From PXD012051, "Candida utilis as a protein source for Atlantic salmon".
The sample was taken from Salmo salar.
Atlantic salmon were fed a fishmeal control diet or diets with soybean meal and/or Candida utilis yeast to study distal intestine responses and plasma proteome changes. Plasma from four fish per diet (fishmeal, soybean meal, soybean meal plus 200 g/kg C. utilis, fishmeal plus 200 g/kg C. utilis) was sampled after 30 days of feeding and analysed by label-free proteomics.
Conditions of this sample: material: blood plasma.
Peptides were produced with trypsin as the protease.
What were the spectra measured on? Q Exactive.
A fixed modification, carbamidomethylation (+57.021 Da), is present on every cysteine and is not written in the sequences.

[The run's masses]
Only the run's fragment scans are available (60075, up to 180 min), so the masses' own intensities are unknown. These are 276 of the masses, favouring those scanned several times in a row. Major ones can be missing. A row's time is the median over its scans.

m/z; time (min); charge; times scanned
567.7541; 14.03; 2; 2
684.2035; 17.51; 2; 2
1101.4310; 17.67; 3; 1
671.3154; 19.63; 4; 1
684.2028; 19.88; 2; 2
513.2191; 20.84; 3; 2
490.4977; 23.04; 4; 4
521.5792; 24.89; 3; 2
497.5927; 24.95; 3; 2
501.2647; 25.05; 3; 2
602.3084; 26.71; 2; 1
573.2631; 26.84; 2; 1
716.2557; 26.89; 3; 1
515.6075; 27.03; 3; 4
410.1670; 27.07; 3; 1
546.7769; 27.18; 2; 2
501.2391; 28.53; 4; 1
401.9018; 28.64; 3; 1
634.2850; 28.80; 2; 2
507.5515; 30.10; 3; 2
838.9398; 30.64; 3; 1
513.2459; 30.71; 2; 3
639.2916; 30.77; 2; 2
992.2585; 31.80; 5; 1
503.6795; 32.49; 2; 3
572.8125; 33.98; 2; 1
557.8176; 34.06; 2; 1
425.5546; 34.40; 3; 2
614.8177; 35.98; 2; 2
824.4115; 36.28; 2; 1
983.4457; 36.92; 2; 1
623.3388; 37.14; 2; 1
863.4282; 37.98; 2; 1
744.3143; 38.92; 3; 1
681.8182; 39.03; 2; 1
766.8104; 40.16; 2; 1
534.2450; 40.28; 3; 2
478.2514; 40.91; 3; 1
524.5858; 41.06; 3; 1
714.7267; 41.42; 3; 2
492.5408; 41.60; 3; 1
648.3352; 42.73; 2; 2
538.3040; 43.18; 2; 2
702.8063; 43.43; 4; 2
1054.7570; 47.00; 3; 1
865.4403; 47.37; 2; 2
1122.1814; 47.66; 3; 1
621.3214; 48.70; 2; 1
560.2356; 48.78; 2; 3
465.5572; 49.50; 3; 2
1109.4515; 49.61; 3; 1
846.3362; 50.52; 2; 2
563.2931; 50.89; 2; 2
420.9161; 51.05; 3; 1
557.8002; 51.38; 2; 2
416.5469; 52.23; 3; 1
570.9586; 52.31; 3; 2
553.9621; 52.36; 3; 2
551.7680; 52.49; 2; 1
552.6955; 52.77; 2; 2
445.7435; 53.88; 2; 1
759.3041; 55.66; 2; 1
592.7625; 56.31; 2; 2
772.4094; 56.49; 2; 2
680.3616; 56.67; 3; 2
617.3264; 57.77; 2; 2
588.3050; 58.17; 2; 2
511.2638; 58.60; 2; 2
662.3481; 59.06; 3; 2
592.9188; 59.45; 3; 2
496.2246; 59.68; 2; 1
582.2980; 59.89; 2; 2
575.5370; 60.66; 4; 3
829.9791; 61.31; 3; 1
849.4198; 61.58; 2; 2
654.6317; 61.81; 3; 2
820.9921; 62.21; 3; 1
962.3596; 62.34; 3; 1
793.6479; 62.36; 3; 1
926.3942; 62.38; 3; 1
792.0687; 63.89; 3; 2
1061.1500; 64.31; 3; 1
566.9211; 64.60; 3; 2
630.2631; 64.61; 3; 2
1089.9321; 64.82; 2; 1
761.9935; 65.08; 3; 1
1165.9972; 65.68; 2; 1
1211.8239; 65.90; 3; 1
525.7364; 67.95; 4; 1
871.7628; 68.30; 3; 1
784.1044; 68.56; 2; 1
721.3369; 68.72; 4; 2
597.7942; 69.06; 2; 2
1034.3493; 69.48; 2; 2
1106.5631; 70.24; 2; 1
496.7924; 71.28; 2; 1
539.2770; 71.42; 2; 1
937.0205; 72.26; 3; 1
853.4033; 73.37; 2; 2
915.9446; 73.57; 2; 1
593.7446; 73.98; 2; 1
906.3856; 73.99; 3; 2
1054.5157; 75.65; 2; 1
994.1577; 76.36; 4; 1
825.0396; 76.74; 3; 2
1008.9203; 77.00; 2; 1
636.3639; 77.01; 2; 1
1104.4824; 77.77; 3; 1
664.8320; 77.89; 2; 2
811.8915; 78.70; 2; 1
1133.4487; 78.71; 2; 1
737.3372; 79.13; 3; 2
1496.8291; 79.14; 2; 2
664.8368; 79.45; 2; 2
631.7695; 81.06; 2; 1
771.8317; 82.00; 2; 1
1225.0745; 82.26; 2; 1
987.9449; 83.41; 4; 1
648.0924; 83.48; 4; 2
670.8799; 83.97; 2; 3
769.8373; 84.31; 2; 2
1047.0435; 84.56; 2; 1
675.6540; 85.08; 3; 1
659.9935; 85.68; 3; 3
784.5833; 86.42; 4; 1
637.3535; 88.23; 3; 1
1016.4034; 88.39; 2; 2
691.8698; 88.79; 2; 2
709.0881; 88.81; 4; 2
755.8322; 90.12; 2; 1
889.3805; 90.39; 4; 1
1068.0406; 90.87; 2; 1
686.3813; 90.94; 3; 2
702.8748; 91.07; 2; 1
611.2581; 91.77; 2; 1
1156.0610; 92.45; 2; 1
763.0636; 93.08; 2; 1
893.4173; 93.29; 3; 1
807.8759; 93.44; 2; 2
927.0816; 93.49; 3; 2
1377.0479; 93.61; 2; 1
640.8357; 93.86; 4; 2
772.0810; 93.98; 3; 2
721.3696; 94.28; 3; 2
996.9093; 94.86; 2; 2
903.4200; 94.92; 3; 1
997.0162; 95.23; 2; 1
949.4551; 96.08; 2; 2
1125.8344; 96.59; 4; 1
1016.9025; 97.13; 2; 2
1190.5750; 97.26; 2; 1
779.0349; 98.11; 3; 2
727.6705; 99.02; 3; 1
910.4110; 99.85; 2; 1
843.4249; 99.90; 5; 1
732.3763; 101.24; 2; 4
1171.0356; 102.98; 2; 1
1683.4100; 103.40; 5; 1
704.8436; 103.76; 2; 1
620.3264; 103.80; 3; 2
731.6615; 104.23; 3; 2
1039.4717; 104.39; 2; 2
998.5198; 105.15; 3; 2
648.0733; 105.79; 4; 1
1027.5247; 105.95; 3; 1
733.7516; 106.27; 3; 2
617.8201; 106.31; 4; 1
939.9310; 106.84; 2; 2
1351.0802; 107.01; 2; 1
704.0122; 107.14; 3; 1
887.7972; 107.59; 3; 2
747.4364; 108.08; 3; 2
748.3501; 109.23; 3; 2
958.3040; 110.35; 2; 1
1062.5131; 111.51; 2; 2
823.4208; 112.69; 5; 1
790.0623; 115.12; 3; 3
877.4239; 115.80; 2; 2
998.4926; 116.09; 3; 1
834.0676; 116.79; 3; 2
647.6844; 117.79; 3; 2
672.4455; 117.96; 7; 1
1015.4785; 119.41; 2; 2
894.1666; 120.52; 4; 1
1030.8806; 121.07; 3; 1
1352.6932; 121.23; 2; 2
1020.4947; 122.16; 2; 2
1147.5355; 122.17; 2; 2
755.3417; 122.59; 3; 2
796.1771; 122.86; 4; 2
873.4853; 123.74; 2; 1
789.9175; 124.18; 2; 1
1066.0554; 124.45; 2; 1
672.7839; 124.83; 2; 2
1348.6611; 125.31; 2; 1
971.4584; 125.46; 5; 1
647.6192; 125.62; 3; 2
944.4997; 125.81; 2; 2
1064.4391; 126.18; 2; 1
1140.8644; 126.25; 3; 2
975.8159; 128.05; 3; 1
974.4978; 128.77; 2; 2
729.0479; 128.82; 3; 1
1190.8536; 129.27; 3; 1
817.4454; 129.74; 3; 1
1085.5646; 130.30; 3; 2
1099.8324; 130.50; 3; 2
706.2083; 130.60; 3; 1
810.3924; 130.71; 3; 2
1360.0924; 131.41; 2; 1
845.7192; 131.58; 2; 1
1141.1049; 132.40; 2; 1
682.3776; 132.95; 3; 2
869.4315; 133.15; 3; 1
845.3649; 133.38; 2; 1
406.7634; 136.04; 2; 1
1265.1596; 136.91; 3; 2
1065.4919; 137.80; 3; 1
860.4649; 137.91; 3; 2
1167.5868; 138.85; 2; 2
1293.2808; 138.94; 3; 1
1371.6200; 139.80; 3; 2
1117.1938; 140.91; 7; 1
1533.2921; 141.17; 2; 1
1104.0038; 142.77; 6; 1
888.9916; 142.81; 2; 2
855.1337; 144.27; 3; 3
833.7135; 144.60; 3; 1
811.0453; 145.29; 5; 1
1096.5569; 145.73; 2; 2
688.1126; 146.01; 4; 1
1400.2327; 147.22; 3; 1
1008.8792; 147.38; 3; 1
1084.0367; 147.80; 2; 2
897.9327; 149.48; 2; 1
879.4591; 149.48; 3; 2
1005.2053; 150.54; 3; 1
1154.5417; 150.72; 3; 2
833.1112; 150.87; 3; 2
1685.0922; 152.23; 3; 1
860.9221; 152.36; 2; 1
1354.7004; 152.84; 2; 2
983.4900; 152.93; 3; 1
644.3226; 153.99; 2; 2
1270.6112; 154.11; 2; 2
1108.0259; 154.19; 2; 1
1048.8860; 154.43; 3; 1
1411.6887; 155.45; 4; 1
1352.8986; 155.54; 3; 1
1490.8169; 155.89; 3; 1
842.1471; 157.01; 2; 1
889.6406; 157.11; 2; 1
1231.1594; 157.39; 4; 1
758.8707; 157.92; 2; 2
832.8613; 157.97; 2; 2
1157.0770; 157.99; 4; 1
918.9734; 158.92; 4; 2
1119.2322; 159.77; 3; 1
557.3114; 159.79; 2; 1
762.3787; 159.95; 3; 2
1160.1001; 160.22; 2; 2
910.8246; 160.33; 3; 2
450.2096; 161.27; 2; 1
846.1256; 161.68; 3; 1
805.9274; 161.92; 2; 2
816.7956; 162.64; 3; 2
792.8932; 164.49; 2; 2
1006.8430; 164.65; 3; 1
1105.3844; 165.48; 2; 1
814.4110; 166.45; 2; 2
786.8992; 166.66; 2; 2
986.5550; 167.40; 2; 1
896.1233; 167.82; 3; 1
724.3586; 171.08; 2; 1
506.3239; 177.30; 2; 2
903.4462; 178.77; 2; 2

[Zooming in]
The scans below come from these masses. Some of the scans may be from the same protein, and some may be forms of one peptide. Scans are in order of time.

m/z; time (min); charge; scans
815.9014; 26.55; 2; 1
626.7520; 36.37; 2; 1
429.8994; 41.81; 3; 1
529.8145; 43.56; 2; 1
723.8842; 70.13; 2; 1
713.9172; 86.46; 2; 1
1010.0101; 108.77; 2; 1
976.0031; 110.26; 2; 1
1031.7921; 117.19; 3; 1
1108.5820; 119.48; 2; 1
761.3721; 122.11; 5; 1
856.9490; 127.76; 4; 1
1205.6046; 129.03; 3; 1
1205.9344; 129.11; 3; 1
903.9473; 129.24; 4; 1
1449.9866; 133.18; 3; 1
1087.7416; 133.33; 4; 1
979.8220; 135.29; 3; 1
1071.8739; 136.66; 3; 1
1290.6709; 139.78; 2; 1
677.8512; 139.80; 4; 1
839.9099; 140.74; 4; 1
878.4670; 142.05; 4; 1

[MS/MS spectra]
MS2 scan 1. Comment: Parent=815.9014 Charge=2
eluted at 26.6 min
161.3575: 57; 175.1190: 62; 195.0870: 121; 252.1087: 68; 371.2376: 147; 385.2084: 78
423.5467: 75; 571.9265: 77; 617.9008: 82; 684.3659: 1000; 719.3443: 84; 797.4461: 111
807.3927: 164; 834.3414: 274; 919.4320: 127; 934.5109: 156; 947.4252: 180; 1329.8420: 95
ID: HGGEQTSHIPSEVPR (high)
Peak labels:
175.1190,y1
195.0870,b2
252.1087,b3
371.2376,y3
684.3659,y6
797.4461,y7
807.3927,parent-NH3^2
834.3414,b8
919.4320,a9
934.5109,y8
947.4252,b9

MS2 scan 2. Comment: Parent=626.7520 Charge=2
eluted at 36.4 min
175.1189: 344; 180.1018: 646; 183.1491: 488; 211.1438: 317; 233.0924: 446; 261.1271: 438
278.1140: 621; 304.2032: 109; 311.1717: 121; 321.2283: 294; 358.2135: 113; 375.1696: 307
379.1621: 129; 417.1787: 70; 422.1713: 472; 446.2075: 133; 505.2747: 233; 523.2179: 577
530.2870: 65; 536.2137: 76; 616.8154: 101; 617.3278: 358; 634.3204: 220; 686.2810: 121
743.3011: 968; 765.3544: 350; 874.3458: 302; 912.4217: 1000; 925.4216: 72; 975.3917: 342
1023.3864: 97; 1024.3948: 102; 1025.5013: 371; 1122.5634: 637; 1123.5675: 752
ID: YNTMGYTCDK (high)
Peak labels:
278.1140,b2
379.1621,b3
422.1713,y3
523.2179,y4
536.2137,y9-H2O^2
686.2810,y5
743.3011,y6
874.3458,y7
975.3917,y8
Probable second peptide in the scan: KPIFMETTQR (2+, m/z 625.83): y1 175.1189, y4 505.2747, y5 634.3204, y6 765.3544, y7 912.4217, y9 1122.5634

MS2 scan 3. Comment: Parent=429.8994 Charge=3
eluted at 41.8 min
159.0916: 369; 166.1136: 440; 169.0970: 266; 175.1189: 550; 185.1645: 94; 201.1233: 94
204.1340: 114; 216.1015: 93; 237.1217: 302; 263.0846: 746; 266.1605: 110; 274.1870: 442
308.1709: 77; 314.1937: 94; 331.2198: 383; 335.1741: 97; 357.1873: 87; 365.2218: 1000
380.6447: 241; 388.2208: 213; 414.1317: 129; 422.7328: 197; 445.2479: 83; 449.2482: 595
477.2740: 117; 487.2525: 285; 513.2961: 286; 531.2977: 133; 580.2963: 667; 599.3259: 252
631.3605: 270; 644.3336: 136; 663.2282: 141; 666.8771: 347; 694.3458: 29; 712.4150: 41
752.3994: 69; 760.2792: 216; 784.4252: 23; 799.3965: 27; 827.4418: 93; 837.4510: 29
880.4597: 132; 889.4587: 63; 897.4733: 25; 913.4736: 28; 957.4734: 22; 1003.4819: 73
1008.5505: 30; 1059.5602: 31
ID: KWEDIGLDRR (high)
Peak labels:
159.0916,imm(W)
166.1136,y2^2
175.1189,y1
314.1937,y2-NH3
331.2198,y2
365.2218,y6^2
422.7328,y7^2
487.2525,y8^2
580.2963,y9^2
599.3259,y5-NH3
712.4150,y6-NH3
827.4418,y7-NH3
957.4734,b8

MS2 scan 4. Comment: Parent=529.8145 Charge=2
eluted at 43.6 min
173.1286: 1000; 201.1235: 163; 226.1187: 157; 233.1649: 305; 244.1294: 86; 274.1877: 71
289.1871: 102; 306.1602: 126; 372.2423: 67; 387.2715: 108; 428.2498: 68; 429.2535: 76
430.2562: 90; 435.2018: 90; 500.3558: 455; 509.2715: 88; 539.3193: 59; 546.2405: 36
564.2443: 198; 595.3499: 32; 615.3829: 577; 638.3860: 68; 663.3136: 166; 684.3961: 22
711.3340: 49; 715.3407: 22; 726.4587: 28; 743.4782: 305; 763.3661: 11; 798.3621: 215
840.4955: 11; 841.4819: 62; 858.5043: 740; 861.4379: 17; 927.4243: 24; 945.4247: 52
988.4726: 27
ID: SIDKDLIVR (high)
Peak labels:
173.1286,a2
201.1235,b2
244.1294,internal DK
274.1877,y2
372.2423,y6^2
387.2715,y3
500.3558,y4
615.3829,y5
743.4782,y6
840.4955,y7-H2O
841.4819,y7-NH3
858.5043,y7

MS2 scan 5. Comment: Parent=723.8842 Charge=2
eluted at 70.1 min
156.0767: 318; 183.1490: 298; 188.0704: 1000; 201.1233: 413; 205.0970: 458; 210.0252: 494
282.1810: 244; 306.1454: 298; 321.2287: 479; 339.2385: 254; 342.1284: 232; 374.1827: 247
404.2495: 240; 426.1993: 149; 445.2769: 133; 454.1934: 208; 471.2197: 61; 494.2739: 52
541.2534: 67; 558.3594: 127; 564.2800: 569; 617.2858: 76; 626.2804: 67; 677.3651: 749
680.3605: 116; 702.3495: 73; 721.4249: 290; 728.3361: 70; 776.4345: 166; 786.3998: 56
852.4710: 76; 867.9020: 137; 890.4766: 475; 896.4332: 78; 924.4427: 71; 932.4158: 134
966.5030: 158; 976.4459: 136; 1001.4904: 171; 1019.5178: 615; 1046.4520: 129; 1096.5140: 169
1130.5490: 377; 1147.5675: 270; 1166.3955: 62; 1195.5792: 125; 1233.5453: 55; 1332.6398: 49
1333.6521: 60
ID: ISVQENVLCSAVK (high)
Peak labels:
201.1233,b2
282.1810,b3-H2O
404.2495,y4
471.2197,internal VQEN
564.2800,y5
677.3651,y6
776.4345,y7
890.4766,y8
1019.5178,y9
1130.5490,b10
1147.5675,y10

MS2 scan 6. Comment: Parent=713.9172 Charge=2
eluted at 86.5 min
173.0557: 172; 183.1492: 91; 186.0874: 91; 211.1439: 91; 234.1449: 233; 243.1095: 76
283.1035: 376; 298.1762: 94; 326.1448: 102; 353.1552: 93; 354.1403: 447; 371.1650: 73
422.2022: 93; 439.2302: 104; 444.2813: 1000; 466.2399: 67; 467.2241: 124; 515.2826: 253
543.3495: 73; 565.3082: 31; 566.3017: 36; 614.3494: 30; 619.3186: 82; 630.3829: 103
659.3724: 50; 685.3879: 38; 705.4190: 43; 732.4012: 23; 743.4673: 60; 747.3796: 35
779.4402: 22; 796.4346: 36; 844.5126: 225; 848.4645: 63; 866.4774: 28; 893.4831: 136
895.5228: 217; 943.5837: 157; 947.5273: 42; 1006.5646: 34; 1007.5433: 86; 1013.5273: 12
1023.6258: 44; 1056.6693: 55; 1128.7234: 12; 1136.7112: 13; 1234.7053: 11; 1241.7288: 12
ID: QGNALVTLSVPLSK (high)
Peak labels:
183.1492,internal PL-CO
186.0874,b2
211.1439,internal PL
234.1449,y2
243.1095,internal GNA
283.1035,b3-NH3
298.1762,internal PLS
353.1552,b4-H2O
354.1403,b4-NH3
371.1650,b4
444.2813,y4
466.2399,b5-H2O
467.2241,b5-NH3
543.3495,y5
565.3082,b6-H2O
630.3829,y6
743.4673,y7
779.4402,b8-H2O
844.5126,y8
866.4774,b9-H2O
943.5837,y9
1056.6693,y10

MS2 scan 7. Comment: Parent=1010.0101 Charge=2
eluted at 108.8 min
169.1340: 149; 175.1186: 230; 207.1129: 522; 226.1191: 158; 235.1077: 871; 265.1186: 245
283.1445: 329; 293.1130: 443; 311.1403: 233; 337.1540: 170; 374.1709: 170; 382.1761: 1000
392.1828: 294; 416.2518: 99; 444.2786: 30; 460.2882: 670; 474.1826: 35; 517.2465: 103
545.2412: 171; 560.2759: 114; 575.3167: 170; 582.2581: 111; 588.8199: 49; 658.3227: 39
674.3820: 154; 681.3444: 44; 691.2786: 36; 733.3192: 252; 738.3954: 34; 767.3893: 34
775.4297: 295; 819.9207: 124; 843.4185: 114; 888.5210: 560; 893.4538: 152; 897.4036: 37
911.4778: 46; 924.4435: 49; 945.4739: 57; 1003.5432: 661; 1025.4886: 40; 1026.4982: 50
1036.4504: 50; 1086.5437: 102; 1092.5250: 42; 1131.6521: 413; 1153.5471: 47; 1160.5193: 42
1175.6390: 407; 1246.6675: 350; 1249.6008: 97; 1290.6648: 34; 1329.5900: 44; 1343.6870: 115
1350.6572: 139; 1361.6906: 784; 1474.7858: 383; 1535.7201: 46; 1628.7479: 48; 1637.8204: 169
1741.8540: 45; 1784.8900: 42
ID: SFFYIDDKDLTVDITAR (high)
Peak labels:
175.1186,y1
207.1129,a2
235.1077,b2
283.1445,internal FY-CO
311.1403,internal FY
382.1761,b3
392.1828,internal YID
460.2882,y4
474.1826,internal DDKD
517.2465,a4
545.2412,b4
575.3167,y5
658.3227,b5
674.3820,y6
681.3444,y12^2
775.4297,y7
888.5210,y8
1003.5432,y9
1131.6521,y10
1246.6675,y11
1343.6870,y12-H2O
1361.6906,y12
1474.7858,y13
1637.8204,y14
1784.8900,y15

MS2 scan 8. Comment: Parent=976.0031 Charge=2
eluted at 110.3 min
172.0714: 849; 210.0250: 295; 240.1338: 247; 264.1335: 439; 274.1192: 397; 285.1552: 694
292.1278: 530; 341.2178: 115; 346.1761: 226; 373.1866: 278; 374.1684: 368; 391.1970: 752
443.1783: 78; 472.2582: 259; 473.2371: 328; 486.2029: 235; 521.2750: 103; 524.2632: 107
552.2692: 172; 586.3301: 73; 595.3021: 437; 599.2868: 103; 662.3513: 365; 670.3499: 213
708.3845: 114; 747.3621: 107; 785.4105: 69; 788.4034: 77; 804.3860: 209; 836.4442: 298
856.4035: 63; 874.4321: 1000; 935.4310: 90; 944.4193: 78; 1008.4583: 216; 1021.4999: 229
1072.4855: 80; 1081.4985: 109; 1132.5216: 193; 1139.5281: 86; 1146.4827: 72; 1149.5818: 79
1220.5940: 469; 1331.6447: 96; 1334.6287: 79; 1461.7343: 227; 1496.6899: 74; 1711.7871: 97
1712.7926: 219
ID: QYVVLQAQFPDCLLEK (high)
Peak labels:
264.1335,a2
274.1192,b2-H2O
292.1278,b2
341.2178,internal VLQ
373.1866,b3-H2O
374.1684,b3-NH3
391.1970,b3
472.2582,b4-H2O
473.2371,b4-NH3
486.2029,internal PDCL
599.2868,internal PDCLL
662.3513,y5
785.4105,b7-NH3
874.4321,y7
1021.4999,y8
1132.5216,y9-NH3
1220.5940,y10
1461.7343,y12

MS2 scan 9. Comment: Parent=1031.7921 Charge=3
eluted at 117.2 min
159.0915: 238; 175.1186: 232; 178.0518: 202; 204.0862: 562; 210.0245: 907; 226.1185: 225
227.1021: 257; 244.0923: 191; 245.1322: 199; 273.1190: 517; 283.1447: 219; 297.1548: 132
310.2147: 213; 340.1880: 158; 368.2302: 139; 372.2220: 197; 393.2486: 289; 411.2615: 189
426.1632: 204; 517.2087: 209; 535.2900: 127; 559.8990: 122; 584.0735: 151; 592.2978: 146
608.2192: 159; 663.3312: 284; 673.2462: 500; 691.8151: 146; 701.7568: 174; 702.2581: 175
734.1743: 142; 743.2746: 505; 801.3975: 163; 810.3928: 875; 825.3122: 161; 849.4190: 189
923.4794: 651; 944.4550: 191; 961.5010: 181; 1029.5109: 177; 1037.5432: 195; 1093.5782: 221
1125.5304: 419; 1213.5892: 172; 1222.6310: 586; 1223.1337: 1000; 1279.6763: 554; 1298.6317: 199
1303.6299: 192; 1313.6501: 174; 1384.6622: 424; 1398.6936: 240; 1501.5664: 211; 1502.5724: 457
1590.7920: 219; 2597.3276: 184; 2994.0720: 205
ID: HDTGCTAGGGADNMGVFYDAGLLFETNTAK selected as M+3 (fairly high); else HDTGCTAGGGADN(+0.98)MGVFYDAGLLFETNTAK selected as M+2 (very low)
Deamidation and a 13C precursor both add about 1 Da.
Peak labels (best match):
244.0923,internal GAD
426.1632,internal FYD
663.3312,y6
673.2462,b14^2
701.7568,b15^2
702.2581,b15^2 isotope
743.2746,b7
810.3928,y7
923.4794,y8
1093.5782,y10
1279.6763,y12
1501.5664,b16
1502.5724,b16 isotope

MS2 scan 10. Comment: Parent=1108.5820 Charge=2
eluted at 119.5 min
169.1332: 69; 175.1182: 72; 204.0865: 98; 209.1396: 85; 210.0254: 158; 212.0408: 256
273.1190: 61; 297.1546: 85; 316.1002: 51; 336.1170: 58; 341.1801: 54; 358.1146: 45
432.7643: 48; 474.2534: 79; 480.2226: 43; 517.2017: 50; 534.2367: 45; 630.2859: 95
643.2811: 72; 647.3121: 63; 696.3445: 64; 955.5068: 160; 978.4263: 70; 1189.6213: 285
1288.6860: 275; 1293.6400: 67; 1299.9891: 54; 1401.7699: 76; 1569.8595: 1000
ID: SGQFNLPAIVSFGTWHVVTR (fairly high)
Peak labels:
175.1182,y1
273.1190,b3
517.2017,b5-NH3
534.2367,b5
630.2859,b6-NH3
647.3121,b6
955.5068,y8
1189.6213,y10
1288.6860,y11
1401.7699,y12
1569.8595,y14

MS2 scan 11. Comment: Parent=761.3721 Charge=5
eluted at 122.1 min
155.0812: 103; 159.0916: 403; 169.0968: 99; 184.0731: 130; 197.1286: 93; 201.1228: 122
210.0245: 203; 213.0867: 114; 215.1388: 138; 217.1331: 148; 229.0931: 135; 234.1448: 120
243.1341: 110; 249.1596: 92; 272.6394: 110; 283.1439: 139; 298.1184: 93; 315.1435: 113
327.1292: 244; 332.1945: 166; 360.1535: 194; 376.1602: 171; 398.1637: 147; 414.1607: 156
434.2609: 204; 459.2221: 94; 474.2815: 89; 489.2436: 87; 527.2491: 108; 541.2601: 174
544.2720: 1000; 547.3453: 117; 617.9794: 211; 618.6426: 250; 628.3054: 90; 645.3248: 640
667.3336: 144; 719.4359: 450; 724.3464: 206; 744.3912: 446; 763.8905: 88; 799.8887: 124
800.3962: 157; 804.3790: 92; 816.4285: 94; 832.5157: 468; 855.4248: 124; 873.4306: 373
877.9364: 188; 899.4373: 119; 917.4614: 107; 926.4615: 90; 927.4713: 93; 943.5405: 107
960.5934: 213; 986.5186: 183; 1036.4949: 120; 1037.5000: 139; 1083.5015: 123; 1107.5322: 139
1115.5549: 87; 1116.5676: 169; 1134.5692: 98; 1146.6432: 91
ID: YFKPGMPFDVSVYITNP(+15.99)DNSPASGVEIDVTPDNAK selected as M+2 (low); else YFKPGMPFDVSVYITNPDNSP(+15.99)ASGVEIDVTPDNAK selected as M+2 (very low)
Same sequence; the site is what is uncertain.
Peak labels (best match):
201.1228,y2-NH3
272.6394,y5^2
283.1439,a2
327.1292,internal PDN
332.1945,y3
360.1535,internal PFD
398.1637,internal PDNA
414.1607,internal DNSP
459.2221,internal PFDV
527.2491,y5-NH3
541.2601,internal PASGVE
544.2720,y5
628.3054,y6-NH3
645.3248,y6
724.3464,b6
744.3912,y7
800.3962,y16^2
804.3790,b7-NH3
873.4306,b15^2
1083.5015,b9

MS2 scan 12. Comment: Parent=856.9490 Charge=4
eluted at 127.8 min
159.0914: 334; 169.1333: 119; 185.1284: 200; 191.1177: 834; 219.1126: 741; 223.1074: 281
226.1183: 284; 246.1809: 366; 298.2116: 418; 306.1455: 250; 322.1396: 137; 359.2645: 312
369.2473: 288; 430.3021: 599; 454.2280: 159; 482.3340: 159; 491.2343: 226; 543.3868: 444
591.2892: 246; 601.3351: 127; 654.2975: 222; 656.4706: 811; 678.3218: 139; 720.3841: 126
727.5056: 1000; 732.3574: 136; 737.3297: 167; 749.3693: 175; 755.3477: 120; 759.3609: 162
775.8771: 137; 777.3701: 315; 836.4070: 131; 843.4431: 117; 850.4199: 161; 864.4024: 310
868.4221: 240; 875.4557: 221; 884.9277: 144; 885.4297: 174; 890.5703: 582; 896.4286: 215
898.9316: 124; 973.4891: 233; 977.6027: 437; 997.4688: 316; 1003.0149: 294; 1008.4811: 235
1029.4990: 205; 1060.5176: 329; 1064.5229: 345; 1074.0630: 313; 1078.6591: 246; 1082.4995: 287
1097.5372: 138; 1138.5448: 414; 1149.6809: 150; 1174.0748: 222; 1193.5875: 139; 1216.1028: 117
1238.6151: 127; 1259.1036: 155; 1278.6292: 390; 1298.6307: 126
ID: FASPQLDHWPVPAGHQYTLEATSYALLALVK selected as M+1 (low); else FASPQLDHWPVPAGHQ(+0.98)YTLEATSYALLALVK (very low)
Deamidation and a 13C precursor both add about 1 Da.
Peak labels (best match):
159.0914,imm(W)
185.1284,internal AL
191.1177,a2
219.1126,b2
226.1183,internal PQ
246.1809,y2
298.2116,internal ALL
306.1455,b3
322.1396,internal SYA
359.2645,y3
369.2473,internal ALLA
430.3021,y4
454.2280,internal PQLD
491.2343,internal PAGHQ
543.3868,y5
591.2892,internal PQLDH
654.2975,internal PAGHQY
656.4706,y6
678.3218,b18^3
727.5056,y7
759.3609,b7
777.3701,internal PQLDHW
843.4431,y23^3
884.9277,b16^2
885.4297,b16^2 isotope
890.5703,y8
896.4286,b8
977.6027,y9
1008.4811,b18-NH3^2
1064.5229,b19-H2O^2
1078.6591,y10
1082.4995,b9
1149.6809,y11
1259.1036,b23-NH3^2
1278.6292,b11

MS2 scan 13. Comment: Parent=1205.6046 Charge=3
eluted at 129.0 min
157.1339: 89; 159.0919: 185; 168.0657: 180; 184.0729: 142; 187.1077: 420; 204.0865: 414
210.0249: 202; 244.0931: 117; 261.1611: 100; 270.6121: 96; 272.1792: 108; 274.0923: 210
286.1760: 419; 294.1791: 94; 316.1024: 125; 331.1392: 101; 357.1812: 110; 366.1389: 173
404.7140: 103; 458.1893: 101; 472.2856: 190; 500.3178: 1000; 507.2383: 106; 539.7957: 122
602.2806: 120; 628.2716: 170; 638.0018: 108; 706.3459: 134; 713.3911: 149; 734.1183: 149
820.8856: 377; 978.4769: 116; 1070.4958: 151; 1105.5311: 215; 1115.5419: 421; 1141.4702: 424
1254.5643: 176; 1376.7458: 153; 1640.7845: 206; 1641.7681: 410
ID: SVVLDQANNFQAMTQLVIPEWDHFVDDPKQK selected as M+2 (low)
Peak labels:
159.0919,imm(W)
187.1077,b2
286.1760,b3
357.1812,y6-NH3^2
500.3178,y4
713.3911,b7
820.8856,y13^2
1640.7845,y13

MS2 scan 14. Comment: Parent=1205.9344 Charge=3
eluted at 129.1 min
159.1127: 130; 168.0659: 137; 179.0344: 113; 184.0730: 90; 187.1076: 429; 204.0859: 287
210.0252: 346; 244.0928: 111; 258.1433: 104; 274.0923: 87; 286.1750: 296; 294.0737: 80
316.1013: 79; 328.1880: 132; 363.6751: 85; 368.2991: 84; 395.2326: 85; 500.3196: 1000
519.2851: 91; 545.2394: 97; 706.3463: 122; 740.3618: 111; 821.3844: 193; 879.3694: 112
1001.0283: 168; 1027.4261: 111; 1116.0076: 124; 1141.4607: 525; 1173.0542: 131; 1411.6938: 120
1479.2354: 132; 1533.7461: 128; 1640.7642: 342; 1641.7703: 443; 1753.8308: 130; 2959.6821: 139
ID: SVVLDQANNFQAMTQLVIPEWDHFVDDPKQK selected as M+3 (low)
Peak labels:
159.1127,a2
187.1076,b2
258.1433,y2-NH3
286.1750,b3
328.1880,internal VLD
500.3196,y4
1640.7642,y13
1641.7703,y13 isotope
1753.8308,y14

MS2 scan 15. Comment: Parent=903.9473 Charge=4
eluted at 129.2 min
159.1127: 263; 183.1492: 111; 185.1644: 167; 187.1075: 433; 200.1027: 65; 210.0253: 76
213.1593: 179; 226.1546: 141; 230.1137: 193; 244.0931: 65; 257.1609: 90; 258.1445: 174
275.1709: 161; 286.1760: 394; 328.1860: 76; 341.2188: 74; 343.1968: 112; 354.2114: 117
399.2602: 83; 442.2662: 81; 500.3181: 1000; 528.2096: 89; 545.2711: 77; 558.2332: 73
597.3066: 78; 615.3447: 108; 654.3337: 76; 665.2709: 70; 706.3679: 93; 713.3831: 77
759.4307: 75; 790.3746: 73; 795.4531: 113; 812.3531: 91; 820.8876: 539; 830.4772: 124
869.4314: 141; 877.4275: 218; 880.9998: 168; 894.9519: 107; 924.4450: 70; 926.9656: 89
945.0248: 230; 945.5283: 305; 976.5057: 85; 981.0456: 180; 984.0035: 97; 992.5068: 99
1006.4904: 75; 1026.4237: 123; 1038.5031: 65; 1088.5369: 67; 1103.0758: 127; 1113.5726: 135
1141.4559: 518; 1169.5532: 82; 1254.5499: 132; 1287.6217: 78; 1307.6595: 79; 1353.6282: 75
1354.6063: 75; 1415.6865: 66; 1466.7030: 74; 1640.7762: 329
ID: SVVLDQANNFQAMTQLVIPEWDHFVDDPKQK (fairly high)
Peak labels:
159.1127,a2
185.1644,internal VL-CO
187.1075,b2
200.1027,internal QA
213.1593,internal VL
226.1546,internal PK
230.1137,internal TQ
244.0931,internal DQ
257.1609,y2-H2O
258.1445,y2-NH3
275.1709,y2
286.1760,b3
328.1860,internal VLD
341.2188,internal QLV
343.1968,internal TQL
354.2114,internal PKQ
399.2602,b4
442.2662,internal TQLV
500.3181,y4
528.2096,internal PEWD
615.3447,y5
665.2709,internal PEWDH
713.3831,b7
820.8876,y13^2
877.4275,y14^2
924.4450,b9-NH3
926.9656,y15^2
976.5057,y8
1088.5369,b10
1113.5726,y9
1287.6217,b12
1640.7762,y13

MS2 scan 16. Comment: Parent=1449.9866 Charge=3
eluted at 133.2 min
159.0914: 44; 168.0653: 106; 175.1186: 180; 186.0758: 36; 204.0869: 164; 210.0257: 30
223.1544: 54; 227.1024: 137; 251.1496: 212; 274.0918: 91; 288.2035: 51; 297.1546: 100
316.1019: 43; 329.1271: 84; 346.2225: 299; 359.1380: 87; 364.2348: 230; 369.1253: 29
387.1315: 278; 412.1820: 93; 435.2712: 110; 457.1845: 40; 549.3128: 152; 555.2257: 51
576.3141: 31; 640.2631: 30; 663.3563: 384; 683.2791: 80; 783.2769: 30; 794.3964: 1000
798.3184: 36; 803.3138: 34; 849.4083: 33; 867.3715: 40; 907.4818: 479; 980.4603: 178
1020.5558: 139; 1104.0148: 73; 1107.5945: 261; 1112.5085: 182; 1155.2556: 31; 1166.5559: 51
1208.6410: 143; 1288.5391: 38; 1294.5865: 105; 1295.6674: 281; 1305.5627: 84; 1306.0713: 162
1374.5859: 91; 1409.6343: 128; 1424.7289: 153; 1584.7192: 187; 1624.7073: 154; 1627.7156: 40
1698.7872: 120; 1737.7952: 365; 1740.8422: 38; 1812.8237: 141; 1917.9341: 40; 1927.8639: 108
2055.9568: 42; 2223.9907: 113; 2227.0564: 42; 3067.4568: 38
ID: HLIPDSWMWQDTNLPECPAQDNNCESTSLIMNNFLR selected as M+1 (high)
Peak labels:
159.0914,imm(W)
175.1186,y1
223.1544,a2
227.1024,internal PE
251.1496,b2
288.2035,y2
297.1546,internal PAQ
329.1271,internal CPA
346.2225,b3-H2O
364.2348,b3
387.1315,internal PEC
412.1820,internal PAQD
435.2712,y3
457.1845,internal CPAQ
549.3128,y4
555.2257,internal PECPA
576.3141,b5
640.2631,internal PAQDNN
663.3563,b6
683.2791,internal PECPAQ
794.3964,y6
803.3138,internal PDSWMW
907.4818,y7
980.4603,b8
1020.5558,y8
1104.0148,y19-NH3^2
1107.5945,y9
1112.5085,y19^2
1166.5559,b9
1208.6410,y10
1294.5865,b10
1295.6674,y11
1305.5627,y22^2
1306.0713,y22^2 isotope
1409.6343,b11
1424.7289,y12
1584.7192,y13
1624.7073,b13
1698.7872,y14
1737.7952,b14
1812.8237,y15
1927.8639,y16
2055.9568,y17
2223.9907,y19

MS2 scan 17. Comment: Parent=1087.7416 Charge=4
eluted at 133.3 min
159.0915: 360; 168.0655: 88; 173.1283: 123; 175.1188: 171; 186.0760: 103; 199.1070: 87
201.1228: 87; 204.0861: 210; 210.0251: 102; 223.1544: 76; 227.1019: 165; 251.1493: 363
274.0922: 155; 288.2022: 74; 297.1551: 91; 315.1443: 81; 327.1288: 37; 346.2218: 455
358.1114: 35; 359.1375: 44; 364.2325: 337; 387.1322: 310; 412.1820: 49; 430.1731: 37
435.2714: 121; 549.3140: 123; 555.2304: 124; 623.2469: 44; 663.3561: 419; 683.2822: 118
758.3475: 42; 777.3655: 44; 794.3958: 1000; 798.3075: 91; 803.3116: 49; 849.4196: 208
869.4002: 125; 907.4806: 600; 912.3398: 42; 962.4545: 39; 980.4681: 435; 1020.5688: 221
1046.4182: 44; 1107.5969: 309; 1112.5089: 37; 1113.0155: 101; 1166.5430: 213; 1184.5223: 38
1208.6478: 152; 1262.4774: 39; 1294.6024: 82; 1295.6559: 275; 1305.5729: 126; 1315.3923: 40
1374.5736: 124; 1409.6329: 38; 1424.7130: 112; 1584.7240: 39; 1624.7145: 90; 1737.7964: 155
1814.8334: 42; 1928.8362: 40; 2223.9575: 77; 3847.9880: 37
ID: HLIPDSWMWQDTNLPECPAQDNNCESTSLIMNNFLR selected as M+1 (high)
Peak labels:
159.0915,imm(W)
173.1283,internal SL-CO
175.1188,y1
199.1070,internal PE-CO
201.1228,internal SL
223.1544,a2
227.1019,internal PE
251.1493,b2
288.2022,y2
297.1551,internal PAQ
315.1443,internal WQ
346.2218,b3-H2O
364.2325,b3
387.1322,internal PEC
412.1820,internal PAQD
430.1731,internal WQD
435.2714,y3
549.3140,y4
663.3561,b6
683.2822,internal PECPAQ
777.3655,y6-NH3
794.3958,y6
803.3116,internal PDSWMW
849.4196,b7
869.4002,b14^2
907.4806,y7
962.4545,b8-H2O
980.4681,b8
1020.5688,y8
1107.5969,y9
1112.5089,y19^2
1113.0155,y19^2 isotope
1166.5430,b9
1208.6478,y10
1294.6024,b10
1295.6559,y11
1305.5729,y22^2
1409.6329,b11
1424.7130,y12
1584.7240,y13
1624.7145,b13
1737.7964,b14

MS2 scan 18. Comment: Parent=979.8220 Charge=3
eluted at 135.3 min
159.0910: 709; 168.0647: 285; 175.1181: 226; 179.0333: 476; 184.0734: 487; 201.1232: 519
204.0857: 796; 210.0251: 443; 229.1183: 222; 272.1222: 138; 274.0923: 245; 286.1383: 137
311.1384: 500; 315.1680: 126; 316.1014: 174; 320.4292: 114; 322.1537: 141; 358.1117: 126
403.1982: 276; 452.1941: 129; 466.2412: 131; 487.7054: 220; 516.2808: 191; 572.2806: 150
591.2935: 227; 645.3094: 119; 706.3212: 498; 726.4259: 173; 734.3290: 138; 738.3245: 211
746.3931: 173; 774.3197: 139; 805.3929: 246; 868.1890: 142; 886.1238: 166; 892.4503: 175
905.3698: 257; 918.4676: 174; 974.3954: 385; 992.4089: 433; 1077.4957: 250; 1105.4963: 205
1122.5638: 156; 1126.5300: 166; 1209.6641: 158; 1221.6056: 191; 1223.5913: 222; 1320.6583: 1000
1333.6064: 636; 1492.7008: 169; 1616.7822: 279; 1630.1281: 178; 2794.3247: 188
ID: NSERDATMSILDIGLPTGFIVDTDDLK selected as M+1 (fairly high)
Peak labels:
184.0734,b2-H2O
286.1383,internal DIG
403.1982,y7^2
487.7054,b9-H2O^2
516.2808,internal PTGFI
591.2935,y5
706.3212,y6
774.3197,b7
805.3929,y7
905.3698,b8
918.4676,y8
974.3954,b9-H2O
992.4089,b9
1077.4957,a10
1105.4963,b10
1122.5638,y10
1223.5913,y11
1320.6583,y12
1333.6064,b12
1616.7822,b15

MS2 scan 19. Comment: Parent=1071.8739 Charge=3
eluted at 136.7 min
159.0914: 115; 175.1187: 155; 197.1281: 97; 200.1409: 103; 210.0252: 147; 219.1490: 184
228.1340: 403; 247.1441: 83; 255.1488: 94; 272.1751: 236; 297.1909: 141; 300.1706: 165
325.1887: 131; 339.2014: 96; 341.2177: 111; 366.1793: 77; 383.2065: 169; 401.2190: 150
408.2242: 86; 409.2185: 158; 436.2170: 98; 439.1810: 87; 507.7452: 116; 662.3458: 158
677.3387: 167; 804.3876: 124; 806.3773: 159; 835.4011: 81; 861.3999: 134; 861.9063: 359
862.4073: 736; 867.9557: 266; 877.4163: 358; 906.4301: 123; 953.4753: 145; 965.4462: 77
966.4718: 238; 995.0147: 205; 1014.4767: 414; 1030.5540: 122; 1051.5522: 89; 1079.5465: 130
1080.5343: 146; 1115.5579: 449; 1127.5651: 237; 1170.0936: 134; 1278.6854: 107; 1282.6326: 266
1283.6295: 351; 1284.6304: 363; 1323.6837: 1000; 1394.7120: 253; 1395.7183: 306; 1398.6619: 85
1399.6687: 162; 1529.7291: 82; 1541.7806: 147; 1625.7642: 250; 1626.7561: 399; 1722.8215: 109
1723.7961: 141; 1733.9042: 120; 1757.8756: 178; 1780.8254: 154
ID: WLTLNTQQPGGIFSEFAPVIHAEMTGNVR (fairly high)
Peak labels:
159.0914,imm(W)
175.1187,y1
228.1340,internal GGI
272.1751,a2
300.1706,b2
325.1887,internal PGGI
383.2065,b3-H2O
401.2190,b3
507.7452,y9^2
662.3458,y12^2
677.3387,y6
806.3773,y7
877.4163,y8
1014.4767,y9
1127.5651,y10
1170.0936,y22-H2O^2
1284.6304,y24-H2O^2
1323.6837,y12
1394.7120,y13
1395.7183,y13 isotope
1541.7806,y14
1757.8756,y16

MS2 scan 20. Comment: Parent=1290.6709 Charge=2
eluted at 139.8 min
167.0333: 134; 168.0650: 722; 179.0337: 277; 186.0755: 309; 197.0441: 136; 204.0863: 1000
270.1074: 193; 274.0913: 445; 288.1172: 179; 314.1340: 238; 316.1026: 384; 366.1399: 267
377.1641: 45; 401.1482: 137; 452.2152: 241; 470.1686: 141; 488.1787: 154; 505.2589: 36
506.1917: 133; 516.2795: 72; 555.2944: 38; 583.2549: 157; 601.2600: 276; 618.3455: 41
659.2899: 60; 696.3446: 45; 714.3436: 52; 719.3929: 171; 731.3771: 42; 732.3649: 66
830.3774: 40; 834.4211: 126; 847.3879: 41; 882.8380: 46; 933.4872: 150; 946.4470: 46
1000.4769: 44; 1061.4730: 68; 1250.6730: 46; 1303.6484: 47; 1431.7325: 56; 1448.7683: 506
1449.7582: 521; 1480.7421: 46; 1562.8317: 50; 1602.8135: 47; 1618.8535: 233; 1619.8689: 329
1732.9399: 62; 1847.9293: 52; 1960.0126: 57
ID: DATMSILDIGLPTGFIVDTDDLKK selected as M+2 (fairly high)
Peak labels:
270.1074,b3-H2O
288.1172,b3
401.1482,b4-H2O
488.1787,b5-H2O
506.1917,b5
516.2795,internal PTGFI
601.2600,b6-H2O
618.3455,y5
714.3436,b7-H2O
719.3929,y6
732.3649,b7
834.4211,y7
847.3879,b8
933.4872,y8
1250.6730,y11
1431.7325,y13-NH3
1448.7683,y13
1618.8535,y15
1619.8689,y15 isotope

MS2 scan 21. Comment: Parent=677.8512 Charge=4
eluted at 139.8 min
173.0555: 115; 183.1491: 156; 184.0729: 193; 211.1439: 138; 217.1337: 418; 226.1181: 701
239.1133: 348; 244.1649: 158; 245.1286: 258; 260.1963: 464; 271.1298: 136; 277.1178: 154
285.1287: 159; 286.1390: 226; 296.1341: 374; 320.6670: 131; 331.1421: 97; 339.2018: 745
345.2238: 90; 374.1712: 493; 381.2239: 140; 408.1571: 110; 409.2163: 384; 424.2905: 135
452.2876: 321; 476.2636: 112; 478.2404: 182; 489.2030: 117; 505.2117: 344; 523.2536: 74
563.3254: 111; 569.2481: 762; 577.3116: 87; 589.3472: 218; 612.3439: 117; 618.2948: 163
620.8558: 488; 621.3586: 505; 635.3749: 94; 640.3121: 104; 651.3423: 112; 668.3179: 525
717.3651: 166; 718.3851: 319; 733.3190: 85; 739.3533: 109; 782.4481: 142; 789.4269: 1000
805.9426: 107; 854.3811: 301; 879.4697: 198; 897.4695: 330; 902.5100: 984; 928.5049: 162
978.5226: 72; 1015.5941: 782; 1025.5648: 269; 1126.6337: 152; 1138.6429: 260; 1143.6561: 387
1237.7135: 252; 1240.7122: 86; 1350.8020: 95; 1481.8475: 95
ID: THGICVADPFEMIVLKDFFIDLK (high)
Peak labels:
239.1133,b2
260.1963,y2
285.1287,b5^2
286.1390,internal VAD
296.1341,b3
331.1421,internal GIC
374.1712,internal PFE
381.2239,a4
408.1571,internal FEM
409.2163,b4
505.2117,internal PFEM
523.2536,internal DFFI
569.2481,b5
618.2948,internal PFEMI
635.3749,y5
668.3179,b6
717.3651,internal PFEMIV
739.3533,b7
782.4481,y6
805.9426,y13^2
854.3811,b8
879.4697,y14^2
897.4695,y7
1025.5648,y8
1138.6429,y9
1237.7135,y10
1350.8020,y11
1481.8475,y12
Probable second peptide in the scan: IPQLIAEIMGLR (2+, m/z 677.40): b2 211.1439, b3 339.2018, y3 345.2238, b4 452.2876, y4 476.2636, y5 589.3472, y6 718.3851, y7 789.4269, y8 902.5100, y9 1015.5941, y10 1143.6561, y11 1240.7122

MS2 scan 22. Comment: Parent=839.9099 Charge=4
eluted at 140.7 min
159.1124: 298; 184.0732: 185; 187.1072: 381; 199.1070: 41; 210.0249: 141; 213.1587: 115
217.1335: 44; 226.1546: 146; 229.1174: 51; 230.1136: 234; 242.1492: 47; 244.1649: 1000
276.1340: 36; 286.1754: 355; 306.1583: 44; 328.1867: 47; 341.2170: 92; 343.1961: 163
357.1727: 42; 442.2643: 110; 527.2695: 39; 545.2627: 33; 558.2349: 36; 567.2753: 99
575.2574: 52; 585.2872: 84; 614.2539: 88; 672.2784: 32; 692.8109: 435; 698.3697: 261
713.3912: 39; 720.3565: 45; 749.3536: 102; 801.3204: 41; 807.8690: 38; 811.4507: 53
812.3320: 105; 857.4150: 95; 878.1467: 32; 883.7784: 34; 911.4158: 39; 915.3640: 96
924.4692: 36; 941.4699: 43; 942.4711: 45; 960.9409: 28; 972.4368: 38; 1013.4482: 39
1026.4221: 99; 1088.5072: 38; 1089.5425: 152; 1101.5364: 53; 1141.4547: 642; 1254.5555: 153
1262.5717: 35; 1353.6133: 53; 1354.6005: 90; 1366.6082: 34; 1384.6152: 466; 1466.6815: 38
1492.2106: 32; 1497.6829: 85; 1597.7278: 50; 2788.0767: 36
Compared with scan 15, this peptide measures about 256.15 Da lighter. The peaks in common include that scan's b2 and b3. Shifted by that mass, divided by the ion's charge: scan 15's y4 to 244.1649 (y2 here), y8 to 720.3565 (y6 here), y9 to 857.4150 (y7 here), y13 to 1384.6152 (y11 here), y13^2 to 692.8109 (y11^2 here).
ID: SVVLDQANNFQAMTQLVIPEWDHFVDDPK (fairly high)
Peak labels:
159.1124,a2
187.1072,b2
213.1587,internal VL
226.1546,y2-H2O
229.1174,internal LD
230.1136,internal TQ
242.1492,internal QL
244.1649,y2
276.1340,internal FQ
286.1754,b3
328.1867,internal VLD
341.2170,internal QLV
343.1961,internal TQL
442.2643,internal TQLV
692.8109,y11^2
720.3565,y6
749.3536,y12^2
812.3320,internal PEWDHF
857.4150,y7
941.4699,b9
942.4711,b9 isotope
972.4368,y8
1366.6082,y11-H2O
1384.6152,y11

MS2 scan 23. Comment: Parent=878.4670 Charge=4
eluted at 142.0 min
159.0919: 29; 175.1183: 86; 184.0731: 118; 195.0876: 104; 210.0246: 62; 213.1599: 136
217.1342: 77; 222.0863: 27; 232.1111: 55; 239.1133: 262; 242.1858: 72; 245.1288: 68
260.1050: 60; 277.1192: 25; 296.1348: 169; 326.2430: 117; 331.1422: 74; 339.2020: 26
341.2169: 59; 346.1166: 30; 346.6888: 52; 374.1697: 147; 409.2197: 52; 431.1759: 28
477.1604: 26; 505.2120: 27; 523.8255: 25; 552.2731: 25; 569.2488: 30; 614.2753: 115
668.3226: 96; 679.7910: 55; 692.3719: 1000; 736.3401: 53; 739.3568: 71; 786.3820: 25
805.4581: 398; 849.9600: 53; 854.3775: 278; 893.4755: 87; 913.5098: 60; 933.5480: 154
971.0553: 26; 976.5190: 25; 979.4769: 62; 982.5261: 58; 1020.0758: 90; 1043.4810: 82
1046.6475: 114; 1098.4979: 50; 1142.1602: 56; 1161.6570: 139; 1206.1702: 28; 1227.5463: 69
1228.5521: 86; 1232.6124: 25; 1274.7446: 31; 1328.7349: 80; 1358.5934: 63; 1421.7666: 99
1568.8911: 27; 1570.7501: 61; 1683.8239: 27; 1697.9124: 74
Compared with scan 21, this peptide measures about 802.46 Da heavier. Recurring here: that scan's b2, b3, b4, b5, b6, b7 and b8.
ID: THGICVADPFEM(+15.99)IVLKDFFIDLKLPYSAVR (fairly high)
Peak labels:
175.1183,y1
195.0876,internal HG
213.1599,internal IV
217.1342,internal PF-CO
232.1111,internal CV-CO
239.1133,b2
242.1858,internal LK
245.1288,internal PF
260.1050,internal CV
277.1192,internal FE
296.1348,b3
326.2430,internal IVL
331.1422,internal GIC
346.6888,y6^2
374.1697,internal PFE
409.2197,b4
523.8255,y9^2
569.2488,b5
614.2753,b11^2
668.3226,b6
692.3719,y6
739.3568,b7
805.4581,y7
854.3775,b8
933.5480,y8
1046.6475,y9
1098.4979,b10
1161.6570,y10
1227.5463,b11
1228.5521,b11 isotope
1274.7446,y11
1568.8911,y13

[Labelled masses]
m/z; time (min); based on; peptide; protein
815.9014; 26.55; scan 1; HGGEQTSHIPSEVPR; a variant or close relative of Complement C3 (A0A1S3QRL5)
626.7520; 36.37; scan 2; YNTMGYTCDK; a variant or close relative of Complement C3 (A0A1S3QRL5)
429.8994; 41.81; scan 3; KWEDIGLDRR; a variant or close relative of Complement C3 (A0A1S3QRL5)
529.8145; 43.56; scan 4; SIDKDLIVR; a variant or close relative of Complement C3 (A0A1S3QRL5)
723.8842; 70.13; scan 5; ISVQENVLCSAVK; a variant or close relative of Complement C3 (A0A1S3QRL5)
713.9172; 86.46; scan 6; QGNALVTLSVPLSK; a variant or close relative of Complement C3 (A0A1S3QRL5)
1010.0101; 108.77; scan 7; SFFYIDDKDLTVDITAR; a variant or close relative of Complement C3 (A0A1S3QRL5)
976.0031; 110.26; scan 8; QYVVLQAQFPDCLLEK; a variant or close relative of Complement C3 (A0A1S3QRL5)
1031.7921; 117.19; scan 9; HDTGCTAGGGADNMGVFYDAGLLFETNTAK selected as M+3; a variant or close relative of Complement C3 (A0A1S3QRL5)
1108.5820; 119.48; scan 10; SGQFNLPAIVSFGTWHVVTR; a variant or close relative of Complement C3 (A0A1S3QRL5)
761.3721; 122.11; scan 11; YFKPGMPFDVSVYITNP(+15.99)DNSPASGVEIDVTPDNAK selected as M+2 (only a guess); a variant or close relative of Complement C3 (A0A1S3QRL5), if the peptide is right
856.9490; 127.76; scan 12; FASPQLDHWPVPAGHQYTLEATSYALLALVK selected as M+1 (uncertain); a variant or close relative of Complement C3 (A0A1S3QRL5)
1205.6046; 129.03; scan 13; SVVLDQANNFQAMTQLVIPEWDHFVDDPKQK selected as M+2 (uncertain); a variant or close relative of Complement C3 (A0A1S3QRL5), if the peptide is right
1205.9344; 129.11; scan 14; SVVLDQANNFQAMTQLVIPEWDHFVDDPKQK selected as M+3 (uncertain); a variant or close relative of Complement C3 (A0A1S3QRL5), if the peptide is right
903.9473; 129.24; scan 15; SVVLDQANNFQAMTQLVIPEWDHFVDDPKQK; a variant or close relative of Complement C3 (A0A1S3QRL5)
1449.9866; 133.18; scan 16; HLIPDSWMWQDTNLPECPAQDNNCESTSLIMNNFLR selected as M+1; a variant or close relative of Complement C3 (A0A1S3QRL5)
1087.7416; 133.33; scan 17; HLIPDSWMWQDTNLPECPAQDNNCESTSLIMNNFLR selected as M+1; a variant or close relative of Complement C3 (A0A1S3QRL5)
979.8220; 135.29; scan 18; NSERDATMSILDIGLPTGFIVDTDDLK selected as M+1; a variant or close relative of Complement C3 (A0A1S3QRL5)
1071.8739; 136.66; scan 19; WLTLNTQQPGGIFSEFAPVIHAEMTGNVR; a variant or close relative of Complement C3 (A0A1S3QRL5)
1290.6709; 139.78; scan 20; DATMSILDIGLPTGFIVDTDDLKK selected as M+2; a variant or close relative of Complement C3 (A0A1S3QRL5)
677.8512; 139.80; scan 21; THGICVADPFEMIVLKDFFIDLK; a variant or close relative of Complement C3 (A0A1S3QRL5)
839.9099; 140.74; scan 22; SVVLDQANNFQAMTQLVIPEWDHFVDDPK; a variant or close relative of Complement C3 (A0A1S3QRL5)
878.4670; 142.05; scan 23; THGICVADPFEM(+15.99)IVLKDFFIDLKLPYSAVR; a variant or close relative of Complement C3 (A0A1S3QRL5)

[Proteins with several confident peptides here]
- Scans 1, 2, 3, 4, 5, 6, 7, 8, 9, 10, 12, 15, 16, 17, 18, 19, 20, 21, 22 and 23: 19 peptides of Complement C3 (LOC106595495, A0A1S3QRL5) or of its close relatives. Scans 11, 13 and 14 may belong here too.